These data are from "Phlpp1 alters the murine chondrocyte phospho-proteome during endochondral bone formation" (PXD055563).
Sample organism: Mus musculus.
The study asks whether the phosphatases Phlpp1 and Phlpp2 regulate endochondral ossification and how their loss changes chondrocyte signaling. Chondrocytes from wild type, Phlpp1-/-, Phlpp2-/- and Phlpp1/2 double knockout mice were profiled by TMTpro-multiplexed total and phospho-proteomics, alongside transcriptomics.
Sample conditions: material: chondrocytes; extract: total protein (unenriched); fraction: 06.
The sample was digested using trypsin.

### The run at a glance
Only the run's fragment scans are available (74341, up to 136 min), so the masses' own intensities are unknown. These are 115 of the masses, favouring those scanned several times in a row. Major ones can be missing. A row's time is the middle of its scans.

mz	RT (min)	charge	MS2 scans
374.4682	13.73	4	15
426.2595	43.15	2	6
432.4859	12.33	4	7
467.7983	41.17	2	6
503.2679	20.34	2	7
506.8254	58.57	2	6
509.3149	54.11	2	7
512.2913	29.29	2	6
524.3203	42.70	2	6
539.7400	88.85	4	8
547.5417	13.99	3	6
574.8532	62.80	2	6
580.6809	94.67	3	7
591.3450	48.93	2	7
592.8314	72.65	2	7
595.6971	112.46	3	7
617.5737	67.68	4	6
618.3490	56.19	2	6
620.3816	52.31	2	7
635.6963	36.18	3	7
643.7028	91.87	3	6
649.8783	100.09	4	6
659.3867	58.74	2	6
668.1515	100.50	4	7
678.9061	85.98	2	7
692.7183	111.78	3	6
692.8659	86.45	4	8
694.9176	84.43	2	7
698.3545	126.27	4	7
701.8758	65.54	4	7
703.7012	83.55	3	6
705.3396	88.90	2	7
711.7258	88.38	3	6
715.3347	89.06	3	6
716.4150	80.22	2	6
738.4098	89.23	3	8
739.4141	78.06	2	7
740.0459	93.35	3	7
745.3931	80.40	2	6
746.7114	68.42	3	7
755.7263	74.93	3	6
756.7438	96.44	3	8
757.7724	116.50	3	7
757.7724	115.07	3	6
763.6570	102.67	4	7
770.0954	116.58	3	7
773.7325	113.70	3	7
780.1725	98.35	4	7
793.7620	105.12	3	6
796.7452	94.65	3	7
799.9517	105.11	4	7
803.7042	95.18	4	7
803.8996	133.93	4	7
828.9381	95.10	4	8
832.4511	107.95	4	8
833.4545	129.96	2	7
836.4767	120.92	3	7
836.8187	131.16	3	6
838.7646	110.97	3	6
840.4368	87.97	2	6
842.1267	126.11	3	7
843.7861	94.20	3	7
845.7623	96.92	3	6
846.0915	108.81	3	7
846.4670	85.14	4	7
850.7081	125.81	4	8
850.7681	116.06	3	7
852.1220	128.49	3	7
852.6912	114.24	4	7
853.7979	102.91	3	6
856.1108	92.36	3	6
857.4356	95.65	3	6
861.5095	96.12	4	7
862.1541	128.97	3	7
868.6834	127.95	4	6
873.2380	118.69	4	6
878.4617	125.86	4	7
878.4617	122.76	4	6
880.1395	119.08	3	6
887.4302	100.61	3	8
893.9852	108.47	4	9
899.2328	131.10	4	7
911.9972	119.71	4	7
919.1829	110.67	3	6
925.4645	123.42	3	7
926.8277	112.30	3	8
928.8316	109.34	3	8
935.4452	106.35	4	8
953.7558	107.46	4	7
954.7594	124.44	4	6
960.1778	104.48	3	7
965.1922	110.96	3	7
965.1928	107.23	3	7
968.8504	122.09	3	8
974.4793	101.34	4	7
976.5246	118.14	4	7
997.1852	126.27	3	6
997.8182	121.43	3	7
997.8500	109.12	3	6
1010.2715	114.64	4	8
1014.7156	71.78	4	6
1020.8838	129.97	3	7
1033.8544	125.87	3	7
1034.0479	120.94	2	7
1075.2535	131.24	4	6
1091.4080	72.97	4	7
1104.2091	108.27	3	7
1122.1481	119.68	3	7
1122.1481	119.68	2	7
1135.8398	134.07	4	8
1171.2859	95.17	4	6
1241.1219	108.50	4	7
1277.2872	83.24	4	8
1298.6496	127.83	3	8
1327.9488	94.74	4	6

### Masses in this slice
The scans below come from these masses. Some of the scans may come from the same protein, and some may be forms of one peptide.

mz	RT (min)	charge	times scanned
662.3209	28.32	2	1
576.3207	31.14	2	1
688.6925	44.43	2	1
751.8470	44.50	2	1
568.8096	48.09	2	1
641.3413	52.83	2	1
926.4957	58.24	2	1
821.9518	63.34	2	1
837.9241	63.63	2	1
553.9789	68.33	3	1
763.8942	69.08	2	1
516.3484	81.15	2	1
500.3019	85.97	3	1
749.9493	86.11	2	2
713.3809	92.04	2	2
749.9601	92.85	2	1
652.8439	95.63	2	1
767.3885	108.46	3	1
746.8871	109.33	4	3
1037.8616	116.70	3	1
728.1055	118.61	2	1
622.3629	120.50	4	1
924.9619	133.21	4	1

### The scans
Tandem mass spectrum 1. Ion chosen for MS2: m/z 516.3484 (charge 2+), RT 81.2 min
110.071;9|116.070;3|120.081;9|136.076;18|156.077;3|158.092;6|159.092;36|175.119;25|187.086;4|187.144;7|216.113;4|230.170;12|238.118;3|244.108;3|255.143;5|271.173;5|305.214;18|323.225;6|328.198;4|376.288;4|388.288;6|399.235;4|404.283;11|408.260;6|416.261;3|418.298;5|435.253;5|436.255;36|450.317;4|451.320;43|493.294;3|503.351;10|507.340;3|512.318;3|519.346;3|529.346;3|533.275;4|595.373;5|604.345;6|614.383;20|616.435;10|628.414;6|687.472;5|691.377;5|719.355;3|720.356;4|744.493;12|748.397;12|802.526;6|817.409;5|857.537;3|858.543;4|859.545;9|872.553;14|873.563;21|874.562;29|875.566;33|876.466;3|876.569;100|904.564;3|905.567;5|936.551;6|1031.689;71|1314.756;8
Proposed peptide: (+304.21)-VVLAGLR (40%); else (+304.21)-VLVAGLR (35%)
Fragment ions (first sequence):
- 1031.689: prec
- 175.119: y1
- 305.214: whole tag
- 744.493: b5
- 404.283: b1
- 503.351: b2
- 616.435: b3
- 628.414: y6
- 158.092: y1-NH3
- 687.472: b4
- 271.173: y2-NH3
- 328.198: y3-NH3
- 376.288: a1
- 399.235: y4-NH3
- 507.340: prec-H2O++
- 529.346: y5
- 416.261: y4
- 512.318: y5-NH3

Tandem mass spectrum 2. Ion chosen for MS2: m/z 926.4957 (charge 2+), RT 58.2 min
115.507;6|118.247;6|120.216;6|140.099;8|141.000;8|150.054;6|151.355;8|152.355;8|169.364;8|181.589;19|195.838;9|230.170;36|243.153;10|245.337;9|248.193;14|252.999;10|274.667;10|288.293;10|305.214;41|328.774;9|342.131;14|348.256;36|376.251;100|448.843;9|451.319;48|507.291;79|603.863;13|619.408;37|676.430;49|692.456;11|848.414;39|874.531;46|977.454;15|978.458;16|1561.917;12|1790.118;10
Proposed peptide: (+304.21)-AMPEDEPTGPAK(+304.21) at M+1 (99%)
From: Probable ATP-dependent RNA helicase DDX27 (Ddx27, Q921N6)
Fragment ions:
- 376.251: b1
- 507.291: b2
- 676.430: y4
- 451.319: y1
- 874.531: y6
- 305.214: whole tag
- 848.414: b5
- 619.408: y3
- 348.256: a1
- 978.458: b6 iso1
- 977.454: b6
- 342.131: PED internal

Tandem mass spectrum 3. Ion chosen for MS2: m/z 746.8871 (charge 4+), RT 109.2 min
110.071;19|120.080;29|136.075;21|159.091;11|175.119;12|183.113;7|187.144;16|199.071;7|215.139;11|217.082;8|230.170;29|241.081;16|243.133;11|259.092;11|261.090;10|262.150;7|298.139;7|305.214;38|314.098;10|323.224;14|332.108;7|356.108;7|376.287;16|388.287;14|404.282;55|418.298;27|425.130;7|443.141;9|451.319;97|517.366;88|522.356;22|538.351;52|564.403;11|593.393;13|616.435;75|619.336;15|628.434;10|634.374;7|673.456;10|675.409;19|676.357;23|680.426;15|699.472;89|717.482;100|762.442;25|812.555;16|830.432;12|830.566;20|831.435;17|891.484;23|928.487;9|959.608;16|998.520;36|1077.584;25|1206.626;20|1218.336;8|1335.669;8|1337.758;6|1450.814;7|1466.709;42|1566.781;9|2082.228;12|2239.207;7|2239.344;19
Proposed peptide: (+304.21)-VLVTIEEDDTVMEESVESHSK(+304.21) (99%)
From: N-acetylneuraminate-9-phosphate synthase (Nans, Q99J77)
Fragment ions:
- 717.482: b4
- 451.319: y1
- 699.472: b4-H2O
- 517.366: b2
- 616.435: b3
- 404.282: b1
- 538.351: y2
- 1466.709: y10
- 305.214: whole tag
- 762.442: y4
- 1077.584: y7
- 891.484: y5
- 830.566: b5
- 1206.626: y8
- 110.071: immonium H
- 675.409: y3
- 376.287: a1
- 812.555: b5-H2O
- 187.144: TI-CO internal
- 241.081: EE-H2O internal
- 959.608: b6
- 259.092: EE internal
- 243.133: IE internal
- 215.139: TI internal
- 261.090: ME internal
- 314.098: DDT-H2O internal
- 217.082: DT internal
- 1335.669: y9
- 332.108: DDT internal
- 199.071: DT-H2O internal
Probable second peptide in the scan: (+304.21)-DAQGPGPALEAFVSAAK(+304.21), charge 3, m/z 746.42; its peaks: y2 522.356, y3 593.393, b3 619.336, b4 676.357, y4 680.426, b6 830.432, b8 998.520

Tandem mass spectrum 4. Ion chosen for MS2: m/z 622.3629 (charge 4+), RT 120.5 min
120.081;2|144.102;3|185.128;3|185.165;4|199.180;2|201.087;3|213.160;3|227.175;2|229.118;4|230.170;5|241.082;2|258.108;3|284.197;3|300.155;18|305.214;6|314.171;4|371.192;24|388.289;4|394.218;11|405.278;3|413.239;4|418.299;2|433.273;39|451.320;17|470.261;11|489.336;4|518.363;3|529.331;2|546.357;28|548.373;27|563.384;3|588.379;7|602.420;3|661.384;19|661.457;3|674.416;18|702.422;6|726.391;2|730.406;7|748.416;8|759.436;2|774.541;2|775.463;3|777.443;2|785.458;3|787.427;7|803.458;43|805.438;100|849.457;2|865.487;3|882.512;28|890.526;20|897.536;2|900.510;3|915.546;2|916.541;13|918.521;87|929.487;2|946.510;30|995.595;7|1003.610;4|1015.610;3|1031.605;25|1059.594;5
Proposed peptide: (+304.21)-QIQELVEAIVLPM(+15.99)NHK(+304.21) (99%)
From: 26S proteasome regulatory subunit 6A (Psmc3, O88685)
Fragment ions:
- 803.458: b4
- 433.273: b1
- 946.510: y5
- 546.357: b2
- 882.512: y5-CH4SO
- 371.192: IQE internal
- 300.155: VEA internal
- 674.416: b3
- 451.320: y1
- 916.541: b5
- 470.261: QELV internal
- 588.379: y2
- 995.595: y6-CH4SO
- 305.214: whole tag
- 702.422: y3
- 1059.594: y6
- 314.171: EAI internal
- 413.239: LVEA internal
- 284.197: AIV internal
- 775.463: a4
- 518.363: a2
- 405.278: a1
- 785.458: y4-CH4SO
- 1015.610: b6
- 849.457: y4
- 529.331: b2-NH3
- 929.487: y5-NH3
- 777.443: y11-NH3++

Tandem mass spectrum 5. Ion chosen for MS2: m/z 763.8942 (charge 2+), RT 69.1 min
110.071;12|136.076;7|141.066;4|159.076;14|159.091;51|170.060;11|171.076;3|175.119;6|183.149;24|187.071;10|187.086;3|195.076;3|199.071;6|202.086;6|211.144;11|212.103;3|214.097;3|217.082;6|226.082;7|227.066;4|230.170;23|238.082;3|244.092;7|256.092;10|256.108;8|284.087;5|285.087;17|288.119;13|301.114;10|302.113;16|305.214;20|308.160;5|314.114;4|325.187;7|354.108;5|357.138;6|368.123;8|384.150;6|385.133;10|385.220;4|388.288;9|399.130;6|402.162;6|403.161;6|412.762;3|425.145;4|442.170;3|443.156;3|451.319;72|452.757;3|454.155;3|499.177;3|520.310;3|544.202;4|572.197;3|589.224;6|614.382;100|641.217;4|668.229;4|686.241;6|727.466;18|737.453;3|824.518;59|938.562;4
Proposed peptide: WDTGENPIYK(+304.21) (99%)
From: Integrin beta-1 (Itgb1, P09055)
Fragment ions:
- 614.382: y2
- 451.319: y1
- 824.518: y4
- 159.091: immonium W
- 183.149: PI-CO internal
- 305.214: whole tag
- 727.466: y3
- 302.113: b2
- 159.076: TG internal
- 288.119: TGE internal
- 211.144: PI internal
- 187.071: GE internal
- 301.114: GEN internal
- 244.092: EN internal
- 226.082: EN-H2O internal
- 136.076: immonium Y
- 325.187: NPI internal
- 589.224: b5
- 199.071: DT-H2O internal
- 217.082: DT internal
- 686.241: b6-NH3
- 403.161: b3
- 402.162: TGEN internal
- 141.066: TG-H2O internal
- 938.562: y5
- 212.103: NP internal
- 442.170: b4-H2O

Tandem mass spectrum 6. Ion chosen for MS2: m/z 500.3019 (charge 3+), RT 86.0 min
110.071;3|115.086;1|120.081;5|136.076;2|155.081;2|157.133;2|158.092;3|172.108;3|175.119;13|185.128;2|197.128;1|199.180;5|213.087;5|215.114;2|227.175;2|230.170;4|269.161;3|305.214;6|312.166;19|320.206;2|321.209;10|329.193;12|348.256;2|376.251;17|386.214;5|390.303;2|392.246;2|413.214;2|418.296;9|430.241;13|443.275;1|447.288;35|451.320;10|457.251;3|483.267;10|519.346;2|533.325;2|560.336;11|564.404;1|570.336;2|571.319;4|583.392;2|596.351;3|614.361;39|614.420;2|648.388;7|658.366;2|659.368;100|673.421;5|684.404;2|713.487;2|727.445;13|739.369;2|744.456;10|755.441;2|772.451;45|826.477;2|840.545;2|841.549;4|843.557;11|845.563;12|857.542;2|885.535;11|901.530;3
Proposed peptide: (+304.21)-AAPDILIATPGR (99%)
From: Probable ATP-dependent RNA helicase DDX27 (Ddx27, Q921N6)
Fragment ions:
- 659.368: b4
- 772.451: b5
- 614.361: y6
- 447.288: b2
- 312.166: y3-NH3
- 376.251: b1
- 430.241: y4
- 175.119: y1
- 727.445: y7
- 329.193: y3
- 885.535: b6
- 744.456: a5
- 483.267: y5-H2O
- 305.214: whole tag
- 199.180: IL-CO internal
- 213.087: PD internal
- 596.351: y6-H2O
- 158.092: y1-NH3
- 348.256: a1
- 155.081: PG internal
- 185.128: IA internal
- 227.175: IL internal
- 413.214: y4-NH3
- 157.133: IA-CO internal
- 215.114: y2-NH3
- 857.542: a6

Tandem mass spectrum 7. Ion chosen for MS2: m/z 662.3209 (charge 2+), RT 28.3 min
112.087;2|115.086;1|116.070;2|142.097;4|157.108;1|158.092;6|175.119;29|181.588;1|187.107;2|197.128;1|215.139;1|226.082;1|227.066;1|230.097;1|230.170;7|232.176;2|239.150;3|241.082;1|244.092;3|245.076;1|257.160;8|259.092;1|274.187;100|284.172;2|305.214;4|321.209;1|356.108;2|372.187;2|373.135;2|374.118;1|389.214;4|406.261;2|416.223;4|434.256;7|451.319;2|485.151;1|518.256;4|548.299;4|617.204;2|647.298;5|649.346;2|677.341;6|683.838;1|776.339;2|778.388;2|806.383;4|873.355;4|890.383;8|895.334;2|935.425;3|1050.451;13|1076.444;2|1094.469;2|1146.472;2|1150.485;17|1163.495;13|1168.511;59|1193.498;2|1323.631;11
Proposed peptide: (+304.21)-ENEEEDVR (99%)
From: Isoform 2 of Pericentriolar material 1 protein (Pcm1, Q9R0L6-2)
Fragment ions:
- 274.187: y2
- 175.119: y1
- 1050.451: b6
- 1323.631: prec
- 257.160: y2-NH3
- 890.383: y7
- 434.256: b1
- 158.092: y1-NH3
- 677.341: b3
- 647.298: y5
- 389.214: y3
- 518.256: y4
- 305.214: whole tag
- 806.383: b4
- 548.299: b2
- 873.355: y7-NH3
- 935.425: b5
- 244.092: NE internal
- 649.346: a3
- 373.135: NEE internal
- 778.388: a4
- 112.087: immonium R-NH3
- 372.187: y3-NH3
- 356.108: EED-H2O internal
- 406.261: a1
- 776.339: y6
- 245.076: ED internal
- 259.092: EE internal
- 241.082: EE-H2O internal
- 226.082: NE-H2O internal
- 374.118: EED internal
- 227.066: ED-H2O internal
- 157.108: y1-H2O

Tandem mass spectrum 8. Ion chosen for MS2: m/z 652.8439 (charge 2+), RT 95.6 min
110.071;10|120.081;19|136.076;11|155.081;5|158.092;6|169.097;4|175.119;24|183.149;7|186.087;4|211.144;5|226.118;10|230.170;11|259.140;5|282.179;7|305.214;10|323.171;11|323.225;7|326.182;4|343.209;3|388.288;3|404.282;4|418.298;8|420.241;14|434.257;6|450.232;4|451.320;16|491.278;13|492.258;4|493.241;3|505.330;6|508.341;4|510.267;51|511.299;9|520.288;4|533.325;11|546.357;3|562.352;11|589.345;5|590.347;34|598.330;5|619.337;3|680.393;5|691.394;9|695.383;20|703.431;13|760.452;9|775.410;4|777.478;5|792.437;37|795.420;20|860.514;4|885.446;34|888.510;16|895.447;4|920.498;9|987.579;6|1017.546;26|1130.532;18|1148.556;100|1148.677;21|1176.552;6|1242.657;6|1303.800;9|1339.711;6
Proposed peptide: (+304.21)-DLFDFSTR (99%)
From: WD repeat-containing protein 18 (Wdr18, Q4VBE8)
Fragment ions:
- 510.267: y4
- 885.446: y7
- 175.119: y1
- 795.420: b4
- 120.081: immonium F
- 420.241: b1
- 533.325: b2
- 305.214: whole tag
- 158.092: y1-NH3
- 505.330: a2
- 259.140: y2-NH3
- 680.393: b3
- 492.258: y4-H2O
- 493.241: y4-NH3

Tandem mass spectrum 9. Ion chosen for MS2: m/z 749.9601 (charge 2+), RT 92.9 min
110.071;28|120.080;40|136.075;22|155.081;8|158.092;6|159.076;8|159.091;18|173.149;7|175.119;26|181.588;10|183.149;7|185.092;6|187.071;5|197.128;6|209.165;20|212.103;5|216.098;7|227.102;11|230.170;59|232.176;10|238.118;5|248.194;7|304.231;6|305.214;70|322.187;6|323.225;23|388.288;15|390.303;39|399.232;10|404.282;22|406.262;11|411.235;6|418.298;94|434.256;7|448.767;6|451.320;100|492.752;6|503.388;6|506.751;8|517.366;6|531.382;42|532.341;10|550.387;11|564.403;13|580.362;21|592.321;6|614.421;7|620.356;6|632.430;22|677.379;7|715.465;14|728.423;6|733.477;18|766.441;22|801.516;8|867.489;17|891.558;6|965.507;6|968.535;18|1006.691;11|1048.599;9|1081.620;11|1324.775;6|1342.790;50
Proposed peptide: (+304.21)-LITTWEK(+304.21) (99%)
From: Transmembrane protein 19 (Tmem19, Q91W52)
Fragment ions:
- 451.320: y1
- 418.298: b1
- 305.214: whole tag
- 531.382: b2
- 390.303: a1
- 766.441: y3
- 632.430: b3
- 580.362: y2
- 733.477: b4
- 968.535: y5
- 159.091: immonium W
- 867.489: y4
- 715.465: b4-H2O
- 1081.620: y6
- 1048.599: b6
- 614.421: b3-H2O
- 503.388: a2

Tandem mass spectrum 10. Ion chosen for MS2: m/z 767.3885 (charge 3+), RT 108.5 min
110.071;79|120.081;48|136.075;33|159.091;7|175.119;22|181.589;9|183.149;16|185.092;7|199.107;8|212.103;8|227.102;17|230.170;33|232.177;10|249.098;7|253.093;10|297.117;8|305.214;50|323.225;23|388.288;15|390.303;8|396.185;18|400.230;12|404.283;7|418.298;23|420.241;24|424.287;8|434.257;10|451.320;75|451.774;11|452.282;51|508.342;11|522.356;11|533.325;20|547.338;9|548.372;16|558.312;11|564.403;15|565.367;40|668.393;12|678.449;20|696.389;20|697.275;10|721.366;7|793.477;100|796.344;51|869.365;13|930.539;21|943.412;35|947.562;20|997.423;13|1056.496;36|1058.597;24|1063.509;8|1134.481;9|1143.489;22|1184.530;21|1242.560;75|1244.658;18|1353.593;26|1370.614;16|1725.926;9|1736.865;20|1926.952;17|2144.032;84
Proposed peptide: (+304.21)-FLLDHQGELFPSTDAQGV with a sodium ion in place of a proton (+21.982 Da) (unlocalised) (90%)
From: Rho GTPase-activating protein 1 (Arhgap1, Q5FWK3)
Fragment ions:
- 793.477: b4
- 110.071: immonium H
- 1242.560: y12
- 796.344: y8
- 452.282: b1
- 305.214: whole tag
- 120.081: immonium F
- 565.367: b2
- 1056.496: y10
- 943.412: y9
- 1353.593: y13-NH3
- 1058.597: b6
- 930.539: b5
- 678.449: b3
- 1244.658: b8
- 1926.952: b14
- 1370.614: y13
- 558.312: b7++
- 253.093: DH internal
- 424.287: a1
- 185.092: PS internal

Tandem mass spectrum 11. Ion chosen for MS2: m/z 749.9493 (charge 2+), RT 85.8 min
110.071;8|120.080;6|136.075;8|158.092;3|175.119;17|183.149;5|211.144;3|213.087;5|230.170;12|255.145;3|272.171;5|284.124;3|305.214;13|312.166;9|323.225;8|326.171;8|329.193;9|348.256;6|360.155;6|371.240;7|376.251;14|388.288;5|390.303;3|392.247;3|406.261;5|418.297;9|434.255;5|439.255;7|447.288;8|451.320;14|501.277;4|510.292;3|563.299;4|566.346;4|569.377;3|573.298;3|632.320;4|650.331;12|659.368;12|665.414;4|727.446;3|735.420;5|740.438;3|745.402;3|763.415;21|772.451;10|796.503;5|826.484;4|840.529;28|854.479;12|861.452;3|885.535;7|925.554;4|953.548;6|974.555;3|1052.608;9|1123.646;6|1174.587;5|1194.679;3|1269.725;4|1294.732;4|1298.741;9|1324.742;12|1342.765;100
Same neutral mass as scan 6, in a different charge state and at about the same time. The peaks in common include that scan's b1, b2, b4, b5, b6, y1, y3 and y7.
Proposed peptide: (+304.21)-AAPDILIATPGR (95%)
From: Probable ATP-dependent RNA helicase DDX27 (Ddx27, Q921N6)
Fragment ions:
- 840.529: y8
- 175.119: y1
- 376.251: b1
- 305.214: whole tag
- 659.368: b4
- 772.451: b5
- 1052.608: y10
- 312.166: y3-NH3
- 329.193: y3
- 447.288: b2
- 326.171: PDI internal
- 885.535: b6
- 439.255: PDIL internal
- 1123.646: y11
- 348.256: a1
- 501.277: y5
- 158.092: y1-NH3
- 284.124: APD internal
- 727.446: y7

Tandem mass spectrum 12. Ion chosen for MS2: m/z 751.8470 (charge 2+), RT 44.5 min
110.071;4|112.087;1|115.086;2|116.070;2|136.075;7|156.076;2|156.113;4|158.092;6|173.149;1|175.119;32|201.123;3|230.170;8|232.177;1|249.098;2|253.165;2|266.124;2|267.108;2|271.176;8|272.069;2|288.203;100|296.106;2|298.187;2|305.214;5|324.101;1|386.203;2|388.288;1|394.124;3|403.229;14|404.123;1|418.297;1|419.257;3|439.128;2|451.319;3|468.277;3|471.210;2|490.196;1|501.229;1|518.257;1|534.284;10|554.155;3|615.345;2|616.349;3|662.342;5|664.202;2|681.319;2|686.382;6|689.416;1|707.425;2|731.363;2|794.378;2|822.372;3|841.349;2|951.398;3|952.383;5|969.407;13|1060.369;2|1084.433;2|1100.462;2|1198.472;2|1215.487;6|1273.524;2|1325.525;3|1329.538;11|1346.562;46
Proposed peptide: (+304.21)-NDQC(+57.02)YDDIR (99%)
From: Coronin-1C (Coro1c, Q9WUM4)
Fragment ions:
- 288.203: y2
- 175.119: y1
- 403.229: y3
- 969.407: y7
- 534.284: b2
- 271.176: y2-NH3
- 136.075: immonium Y
- 1215.487: b7
- 158.092: y1-NH3
- 662.342: b3
- 305.214: whole tag
- 952.383: y7-NH3
- 394.124: YDD internal
- 951.398: y7-H2O
- 554.155: C(+57.02)YDD internal
- 822.372: b4
- 419.257: b1
- 681.319: y5
- 439.128: C(+57.02)YD internal
- 794.378: a4
- 1100.462: b6
- 296.106: C(+57.02)Y-CO internal
- 386.203: y3-NH3
- 841.349: y6
- 1198.472: b7-NH3
- 1084.433: y8
- 501.229: y4-NH3
- 112.087: immonium R-NH3
- 518.257: y4
- 404.123: DQC(+57.02) internal
- 324.101: C(+57.02)Y internal

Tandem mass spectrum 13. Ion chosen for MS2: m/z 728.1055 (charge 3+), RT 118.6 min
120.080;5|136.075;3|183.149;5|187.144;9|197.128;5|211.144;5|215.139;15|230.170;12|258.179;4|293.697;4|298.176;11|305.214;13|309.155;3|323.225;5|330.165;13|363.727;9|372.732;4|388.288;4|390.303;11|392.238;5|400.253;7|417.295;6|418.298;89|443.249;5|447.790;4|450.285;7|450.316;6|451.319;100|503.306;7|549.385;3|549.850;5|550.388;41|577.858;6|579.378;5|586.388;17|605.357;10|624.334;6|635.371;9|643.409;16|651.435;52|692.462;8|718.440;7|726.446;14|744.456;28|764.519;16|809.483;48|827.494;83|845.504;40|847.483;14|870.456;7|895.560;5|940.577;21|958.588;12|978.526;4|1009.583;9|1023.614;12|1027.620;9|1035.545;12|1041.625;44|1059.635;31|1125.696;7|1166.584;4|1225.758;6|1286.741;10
Proposed peptide: (+304.21)-IPAGTTLTLDMLTVK(+304.21) (99%)
From: N-acetylneuraminate-9-phosphate synthase (Nans, Q99J77)
Fragment ions:
- 451.319: y1
- 418.298: b1
- 827.494: b6-H2O
- 651.435: y3
- 1041.625: b8-H2O
- 550.388: y2
- 845.504: b6
- 1059.635: b8
- 744.456: b5
- 940.577: b7-H2O
- 586.388: b3
- 643.409: b4
- 764.519: y4
- 215.139: TL internal
- 726.446: b5-H2O
- 330.165: TLD internal
- 305.214: whole tag
- 958.588: b7
- 390.303: a1
- 187.144: TL-CO internal
- 895.560: y5
- 197.128: TL-H2O internal
- 443.249: LTLD internal
Probable second peptide in the scan: (+304.21)-GATALEMGMPLLLQK(+304.21), charge 3, m/z 727.76; its peaks: y2 579.378, b4 605.357, y3 692.462, b5 718.440, b6 847.483, b7 978.526, b8 1035.545, b9 1166.584

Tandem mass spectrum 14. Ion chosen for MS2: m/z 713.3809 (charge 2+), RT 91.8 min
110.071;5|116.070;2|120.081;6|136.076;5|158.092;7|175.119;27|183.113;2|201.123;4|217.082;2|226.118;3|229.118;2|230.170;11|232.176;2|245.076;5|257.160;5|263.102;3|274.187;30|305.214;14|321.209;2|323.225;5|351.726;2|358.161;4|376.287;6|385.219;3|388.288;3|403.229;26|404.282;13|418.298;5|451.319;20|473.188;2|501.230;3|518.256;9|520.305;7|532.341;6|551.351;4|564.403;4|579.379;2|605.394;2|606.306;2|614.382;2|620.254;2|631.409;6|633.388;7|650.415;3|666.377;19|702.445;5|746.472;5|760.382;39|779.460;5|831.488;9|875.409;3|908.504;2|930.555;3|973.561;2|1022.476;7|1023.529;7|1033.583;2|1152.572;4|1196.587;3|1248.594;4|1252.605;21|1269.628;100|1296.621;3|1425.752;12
Proposed peptide: (+304.21)-VFDLEDEVR (99%)
From: WD repeat-containing protein 18 (Wdr18, Q4VBE8)
Fragment ions:
- 760.382: y6
- 274.187: y2
- 175.119: y1
- 403.229: y3
- 666.377: b3
- 305.214: whole tag
- 404.282: b1
- 1425.752: prec
- 518.256: y4
- 158.092: y1-NH3
- 1022.476: y8
- 1023.529: b6
- 376.287: a1
- 120.081: immonium F
- 257.160: y2-NH3
- 245.076: ED internal
- 779.460: b4
- 1152.572: b7
- 201.123: DL-CO internal
- 358.161: DLE internal
- 551.351: b2
- 385.219: y3-H2O
- 875.409: y7
- 501.230: y4-NH3
- 263.102: FD internal
- 229.118: DL internal
- 908.504: b5
- 217.082: ED-CO internal
- 473.188: DLED internal

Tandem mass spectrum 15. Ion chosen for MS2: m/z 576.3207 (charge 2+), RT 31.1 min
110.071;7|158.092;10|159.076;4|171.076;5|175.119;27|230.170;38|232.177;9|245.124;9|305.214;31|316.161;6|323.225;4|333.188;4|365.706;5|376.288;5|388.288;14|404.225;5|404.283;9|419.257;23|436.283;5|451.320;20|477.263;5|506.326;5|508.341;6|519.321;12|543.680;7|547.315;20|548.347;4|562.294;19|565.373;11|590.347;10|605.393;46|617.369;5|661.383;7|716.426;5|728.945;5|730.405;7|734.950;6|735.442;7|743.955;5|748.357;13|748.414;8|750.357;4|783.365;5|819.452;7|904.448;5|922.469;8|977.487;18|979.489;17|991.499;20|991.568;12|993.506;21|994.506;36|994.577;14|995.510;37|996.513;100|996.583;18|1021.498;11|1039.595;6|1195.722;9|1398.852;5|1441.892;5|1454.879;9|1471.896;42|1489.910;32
Proposed peptide: (+304.21)-VGEASAASR (99%)
From: Huntingtin (Htt, P42859)
Fragment ions:
- 305.214: whole tag
- 175.119: y1
- 562.294: y6
- 748.357: y8
- 590.347: b3
- 158.092: y1-NH3
- 404.283: b1
- 245.124: y2-NH3
- 748.414: b5
- 730.405: b5-H2O
- 661.383: b4
- 819.452: b6
- 316.161: y3-NH3
- 376.288: a1
- 404.225: y4
- 333.188: y3

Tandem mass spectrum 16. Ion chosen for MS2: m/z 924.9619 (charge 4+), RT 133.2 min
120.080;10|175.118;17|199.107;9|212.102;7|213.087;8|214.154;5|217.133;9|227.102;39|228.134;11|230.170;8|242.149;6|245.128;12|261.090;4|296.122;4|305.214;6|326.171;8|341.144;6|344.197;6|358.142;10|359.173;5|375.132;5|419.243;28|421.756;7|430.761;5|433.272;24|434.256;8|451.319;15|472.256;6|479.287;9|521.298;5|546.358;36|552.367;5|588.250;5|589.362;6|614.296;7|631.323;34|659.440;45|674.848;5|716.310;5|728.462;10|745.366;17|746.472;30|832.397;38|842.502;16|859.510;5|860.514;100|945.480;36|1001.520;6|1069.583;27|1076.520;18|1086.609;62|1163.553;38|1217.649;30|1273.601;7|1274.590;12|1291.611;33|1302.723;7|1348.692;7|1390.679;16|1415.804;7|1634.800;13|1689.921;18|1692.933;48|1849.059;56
Proposed peptide: (+304.21)-QLLSNPEMMVQIMENPFVQSMLSNPDLMR (99%)
From: Ubiquilin-1 (Ubqln1, Q8R317)
Fragment ions:
- 860.514: b5
- 1086.609: b7
- 659.440: b3
- 227.102: PE internal
- 832.397: y7
- 1163.553: y10
- 546.358: b2
- 945.480: y8
- 631.323: y5
- 1291.611: y11
- 1217.649: b8
- 746.472: b4
- 419.243: y3
- 1069.583: b7-NH3
- 433.272: b1
- 1076.520: y9
- 745.366: y6
- 175.118: y1
- 1390.679: y12
- 842.502: b5-H2O
- 1634.800: y14
- 1274.590: y11-NH3
- 245.128: PF internal
- 228.134: VQ internal
- 358.142: PEM internal
- 728.462: b4-H2O
- 120.080: immonium F
- 199.107: PE-CO internal
- 217.133: PF-CO internal
- 326.171: PDL internal
- 213.087: PD internal
- 212.102: NP internal
- 1348.692: b9
- 614.296: y5-NH3
- 1273.601: y11-H2O
- 305.214: whole tag
- 341.144: NPE internal
- 472.256: MVQI internal
- 344.197: PFV internal
- 242.149: QI internal
- 214.154: QI-CO internal
- 375.132: MEN internal
- 359.173: MVQ internal
- 588.250: PEMMV internal
- 716.310: PEMMVQ internal
- 261.090: EM internal

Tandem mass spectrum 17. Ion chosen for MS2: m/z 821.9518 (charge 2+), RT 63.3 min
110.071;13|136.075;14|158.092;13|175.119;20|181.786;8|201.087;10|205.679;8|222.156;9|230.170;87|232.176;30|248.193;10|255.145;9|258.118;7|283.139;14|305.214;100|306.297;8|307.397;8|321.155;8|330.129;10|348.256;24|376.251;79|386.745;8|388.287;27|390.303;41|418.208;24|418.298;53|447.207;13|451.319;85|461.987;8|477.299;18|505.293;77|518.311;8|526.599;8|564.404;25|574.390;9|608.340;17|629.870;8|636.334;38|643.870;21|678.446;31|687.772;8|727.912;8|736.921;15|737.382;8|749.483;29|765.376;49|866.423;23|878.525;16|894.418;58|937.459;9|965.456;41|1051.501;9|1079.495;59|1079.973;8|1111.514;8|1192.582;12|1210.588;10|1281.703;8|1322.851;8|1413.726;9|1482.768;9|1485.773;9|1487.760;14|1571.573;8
Proposed peptide: (+304.21)-AEMEEANIK(+304.21) (99%)
From: Dehydrogenase/reductase SDR family member 7B (Dhrs7b, Q99J47)
Fragment ions:
- 305.214: whole tag
- 451.319: y1
- 376.251: b1
- 505.293: b2
- 1079.495: b7
- 894.418: b5
- 765.376: b4
- 965.456: b6
- 636.334: b3
- 678.446: y3
- 749.483: y4
- 564.404: y2
- 348.256: a1
- 866.423: a5
- 477.299: a2
- 608.340: a3
- 878.525: y5
- 1192.582: b8
- 201.087: EA internal
- 330.129: EEA internal
- 937.459: a6
- 1051.501: a7
- 737.382: a4

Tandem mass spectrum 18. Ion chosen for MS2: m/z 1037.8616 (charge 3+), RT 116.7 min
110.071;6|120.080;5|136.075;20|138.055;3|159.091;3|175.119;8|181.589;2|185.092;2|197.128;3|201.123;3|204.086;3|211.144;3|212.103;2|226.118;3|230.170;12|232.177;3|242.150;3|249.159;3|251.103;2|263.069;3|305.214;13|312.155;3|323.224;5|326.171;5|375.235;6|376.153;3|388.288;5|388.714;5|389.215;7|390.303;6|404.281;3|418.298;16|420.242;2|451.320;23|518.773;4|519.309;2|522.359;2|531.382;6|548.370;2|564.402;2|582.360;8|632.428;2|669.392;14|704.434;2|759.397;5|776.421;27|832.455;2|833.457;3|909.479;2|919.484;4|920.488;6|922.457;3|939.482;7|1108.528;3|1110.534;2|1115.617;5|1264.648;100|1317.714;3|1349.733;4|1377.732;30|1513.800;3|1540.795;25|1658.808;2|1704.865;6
Proposed peptide: (+304.21)-RAEDYPIDLYYLM(+15.99)DLSYSMK(+304.21) at M+1 (99%)
From: Integrin beta-1 (Itgb1, P09055)
Fragment ions:
- 1264.648: b8
- 1377.732: b9
- 776.421: b4
- 1540.795: b10
- 451.320: y1
- 136.075: immonium Y
- 669.392: y3
- 305.214: whole tag
- 582.360: y2
- 389.215: b4++ iso1
- 939.482: b5
- 920.488: y5 iso1
- 326.171: PID internal
- 759.397: b4-NH3
- 388.714: b4++
- 1349.733: a9
- 919.484: y5
- 518.773: b6++
- 833.457: y4 iso1
- 263.069: M(+15.99)D internal
- 201.123: LS internal
- 922.457: b5-NH3
- 376.153: LM(+15.99)D internal
- 211.144: PI internal
- 251.103: SY internal
- 832.455: y4

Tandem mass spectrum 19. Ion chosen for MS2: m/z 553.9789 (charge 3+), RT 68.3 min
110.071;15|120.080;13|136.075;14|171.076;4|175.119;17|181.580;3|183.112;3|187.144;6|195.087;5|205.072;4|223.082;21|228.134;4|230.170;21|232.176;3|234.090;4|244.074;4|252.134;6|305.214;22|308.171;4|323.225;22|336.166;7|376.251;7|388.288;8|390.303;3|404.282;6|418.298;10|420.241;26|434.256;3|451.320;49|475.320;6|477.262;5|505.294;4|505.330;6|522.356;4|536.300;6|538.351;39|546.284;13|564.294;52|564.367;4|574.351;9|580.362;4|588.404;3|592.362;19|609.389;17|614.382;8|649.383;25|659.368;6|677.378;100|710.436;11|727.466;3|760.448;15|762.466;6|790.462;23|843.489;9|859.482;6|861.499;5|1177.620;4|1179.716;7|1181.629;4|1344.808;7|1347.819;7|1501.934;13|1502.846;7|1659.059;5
Proposed peptide: (+304.21)-N(+0.98)GSLIC(+57.02)TASK(+304.21) (99%)
From: Coronin-1C (Coro1c, Q9WUM4)
Fragment ions:
- 677.378: b4
- 564.294: b3
- 451.320: y1
- 538.351: y2
- 420.241: b1
- 649.383: a4
- 790.462: b5
- 305.214: whole tag
- 592.362: y3-NH3
- 609.389: y3
- 546.284: b3-H2O
- 710.436: y4
- 536.300: a3
- 659.368: b4-H2O
- 762.466: a5
- 477.262: b2

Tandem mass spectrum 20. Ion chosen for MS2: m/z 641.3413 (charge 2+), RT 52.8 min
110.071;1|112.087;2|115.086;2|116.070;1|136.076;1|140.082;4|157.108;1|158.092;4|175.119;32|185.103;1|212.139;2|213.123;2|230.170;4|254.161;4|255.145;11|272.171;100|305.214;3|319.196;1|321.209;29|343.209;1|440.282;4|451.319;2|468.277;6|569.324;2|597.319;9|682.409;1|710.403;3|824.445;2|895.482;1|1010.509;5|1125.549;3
Proposed peptide: (+304.21)-YEINADPR (99%)
From: Trophoblast glycoprotein (Tpbg, Q9Z0L0)
Fragment ions:
- 272.171: y2
- 175.119: y1
- 255.145: y2-NH3
- 597.319: b2
- 468.277: b1
- 1010.509: b6
- 254.161: y2-H2O
- 158.092: y1-NH3
- 440.282: a1
- 305.214: whole tag
- 710.403: b3
- 824.445: b4
- 569.324: a2
- 112.087: immonium R-NH3
- 136.076: immonium Y
- 682.409: a3
- 895.482: b5
- 157.108: y1-H2O

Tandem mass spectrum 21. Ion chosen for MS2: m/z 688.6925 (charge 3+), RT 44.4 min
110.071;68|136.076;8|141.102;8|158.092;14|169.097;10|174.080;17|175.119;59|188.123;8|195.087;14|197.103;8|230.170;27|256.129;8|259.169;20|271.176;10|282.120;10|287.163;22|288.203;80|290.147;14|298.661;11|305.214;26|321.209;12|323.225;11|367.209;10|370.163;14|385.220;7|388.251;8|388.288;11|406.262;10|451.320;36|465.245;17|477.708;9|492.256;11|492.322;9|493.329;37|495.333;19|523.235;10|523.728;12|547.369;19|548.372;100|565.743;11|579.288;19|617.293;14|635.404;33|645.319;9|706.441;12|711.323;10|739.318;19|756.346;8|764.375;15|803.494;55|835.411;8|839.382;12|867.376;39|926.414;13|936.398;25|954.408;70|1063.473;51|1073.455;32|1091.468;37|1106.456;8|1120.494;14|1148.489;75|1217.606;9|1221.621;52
Proposed peptide: (+304.21)-C(+57.02)NC(+57.02)QSHGIPASPK(+304.21) (99%)
From: Integrin beta-1 (Itgb1, P09055)
Fragment ions:
- 548.372: y2
- 1148.489: b7
- 954.408: b5
- 110.071: immonium H
- 803.494: y5
- 1063.473: a6
- 867.376: b4
- 1091.468: b6
- 451.320: y1
- 635.404: y3
- 1073.455: b6-H2O
- 305.214: whole tag
- 936.398: b5-H2O
- 739.318: b3
- 579.288: b2
- 465.245: b1
- 1120.494: a7
- 195.087: HG internal
- 926.414: a5
- 706.441: y4
- 839.382: a4
- 565.743: b7-H2O++
- 169.097: PA internal
- 282.120: SHG internal
- 711.323: a3
- 256.129: PAS internal
- 141.102: PA-CO internal

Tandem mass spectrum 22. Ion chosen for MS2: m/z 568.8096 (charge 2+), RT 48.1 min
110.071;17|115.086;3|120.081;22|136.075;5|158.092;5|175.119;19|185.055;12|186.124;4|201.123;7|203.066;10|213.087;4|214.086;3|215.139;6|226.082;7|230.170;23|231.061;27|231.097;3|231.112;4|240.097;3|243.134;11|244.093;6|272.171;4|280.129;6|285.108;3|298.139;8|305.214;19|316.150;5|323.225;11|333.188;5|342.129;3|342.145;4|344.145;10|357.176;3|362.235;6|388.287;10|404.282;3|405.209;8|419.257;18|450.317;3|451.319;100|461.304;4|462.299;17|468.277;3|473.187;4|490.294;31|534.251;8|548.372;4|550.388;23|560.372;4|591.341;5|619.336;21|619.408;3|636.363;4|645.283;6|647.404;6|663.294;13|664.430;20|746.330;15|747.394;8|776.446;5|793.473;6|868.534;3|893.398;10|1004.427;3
Proposed peptide: DDLENVK(+304.21) (98%)
From: Integrin beta-1 (Itgb1, P09055)
Fragment ions:
- 451.319: y1
- 231.061: b2
- 550.388: y2
- 664.430: y3
- 305.214: whole tag
- 203.066: a2
- 344.145: b3
- 793.473: y4
- 647.404: y3-NH3
- 316.150: a3
- 776.446: y4-NH3
- 473.187: b4
- 357.176: LEN internal

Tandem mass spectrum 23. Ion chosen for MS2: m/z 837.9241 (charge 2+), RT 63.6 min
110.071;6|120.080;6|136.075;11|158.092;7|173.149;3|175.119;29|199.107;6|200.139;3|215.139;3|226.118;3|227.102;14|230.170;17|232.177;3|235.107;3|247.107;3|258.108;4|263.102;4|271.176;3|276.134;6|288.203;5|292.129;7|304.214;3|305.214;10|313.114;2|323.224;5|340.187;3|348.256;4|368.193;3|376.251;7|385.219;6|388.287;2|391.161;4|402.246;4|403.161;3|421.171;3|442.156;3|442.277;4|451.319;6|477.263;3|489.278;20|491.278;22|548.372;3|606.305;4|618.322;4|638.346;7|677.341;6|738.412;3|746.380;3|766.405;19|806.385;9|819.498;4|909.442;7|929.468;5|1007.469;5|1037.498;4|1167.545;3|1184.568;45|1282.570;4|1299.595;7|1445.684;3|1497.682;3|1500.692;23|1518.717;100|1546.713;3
Proposed peptide: (+304.21)-ADFQYQESNLR (99%)
From: Protein FAM76B (Fam76b, Q80XP8)
Fragment ions:
- 1184.568: y9
- 175.119: y1
- 491.278: b2
- 489.278: y4
- 766.405: b4
- 136.075: immonium Y
- 305.214: whole tag
- 158.092: y1-NH3
- 292.129: QY internal
- 638.346: b3
- 376.251: b1
- 909.442: y7
- 1299.595: y10
- 385.219: y3-NH3
- 120.080: immonium F
- 276.134: FQ internal
- 288.203: y2
- 929.468: b5
- 1037.498: y8
- 348.256: a1
- 402.246: y3
- 258.108: QE internal
- 391.161: DFQ internal
- 1282.570: y10-NH3
- 618.322: y5
- 263.102: DF internal
- 421.171: YQE internal
- 271.176: y2-NH3
- 403.161: YQE-H2O internal
- 1167.545: y9-NH3
- 235.107: DF-CO internal
- 738.412: a4
- 746.380: y6

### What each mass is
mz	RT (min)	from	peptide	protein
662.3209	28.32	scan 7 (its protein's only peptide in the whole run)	(+304.21)-ENEEEDVR	Pcm1 (rests on one peptide)
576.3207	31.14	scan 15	(+304.21)-VGEASAASR	Htt
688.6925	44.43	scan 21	(+304.21)-C(+57.02)NC(+57.02)QSHGIPASPK(+304.21)	Itgb1
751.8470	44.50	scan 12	(+304.21)-NDQC(+57.02)YDDIR	Coro1c
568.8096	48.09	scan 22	DDLENVK(+304.21)	Itgb1
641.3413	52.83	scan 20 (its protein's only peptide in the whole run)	(+304.21)-YEINADPR	Tpbg (rests on one peptide)
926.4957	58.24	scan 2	(+304.21)-AMPEDEPTGPAK(+304.21) at M+1	Ddx27
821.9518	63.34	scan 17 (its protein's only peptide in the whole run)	(+304.21)-AEMEEANIK(+304.21)	Dhrs7b (rests on one peptide)
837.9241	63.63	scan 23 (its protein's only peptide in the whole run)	(+304.21)-ADFQYQESNLR	Fam76b (rests on one peptide)
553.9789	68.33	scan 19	(+304.21)-N(+0.98)GSLIC(+57.02)TASK(+304.21)	Coro1c
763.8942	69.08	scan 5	WDTGENPIYK(+304.21)	Itgb1
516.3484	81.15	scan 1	(+304.21)-VVLAGLR (only a guess)	-
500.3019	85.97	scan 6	(+304.21)-AAPDILIATPGR	Ddx27
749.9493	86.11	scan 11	(+304.21)-AAPDILIATPGR	Ddx27
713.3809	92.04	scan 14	(+304.21)-VFDLEDEVR	Wdr18
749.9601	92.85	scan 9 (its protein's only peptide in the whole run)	(+304.21)-LITTWEK(+304.21)	Tmem19 (rests on one peptide)
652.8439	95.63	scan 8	(+304.21)-DLFDFSTR	Wdr18
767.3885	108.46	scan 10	(+304.21)-FLLDHQGELFPSTDAQGV with a sodium ion in place of a proton (+21.982 Da) (unlocalised)	Arhgap1
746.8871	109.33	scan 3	(+304.21)-VLVTIEEDDTVMEESVESHSK(+304.21)	Nans
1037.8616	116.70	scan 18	(+304.21)-RAEDYPIDLYYLM(+15.99)DLSYSMK(+304.21) at M+1	Itgb1
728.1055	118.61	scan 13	(+304.21)-IPAGTTLTLDMLTVK(+304.21)	Nans
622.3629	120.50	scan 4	(+304.21)-QIQELVEAIVLPM(+15.99)NHK(+304.21)	Psmc3
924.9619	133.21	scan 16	(+304.21)-QLLSNPEMMVQIMENPFVQSMLSNPDLMR	Ubqln1

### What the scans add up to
- Scans 2, 6 and 11: 2 peptides of Probable ATP-dependent RNA helicase DDX27 (Ddx27, Q921N6). These scans cover residues 304-315 and 692-703 of its 760 residues.
- Scans 3 and 13: 2 peptides of N-acetylneuraminate-9-phosphate synthase (Nans, Q99J77). These scans cover residues 301-315 and 335-355 of its 359 residues.
- Scans 5, 18, 21 and 22: 4 peptides of Integrin beta-1 (Itgb1, P09055). These scans cover residues 137-163, 464-476 and 775-784 of its 798 residues.
- Scans 8 and 14: 2 peptides of WD repeat-containing protein 18 (Wdr18, Q4VBE8). These scans cover residues 401-409 and 417-424 of its 431 residues.
- Scans 12 and 19: 2 peptides of Coronin-1C (Coro1c, Q9WUM4). These scans cover residues 20-28 and 185-194 of its 474 residues.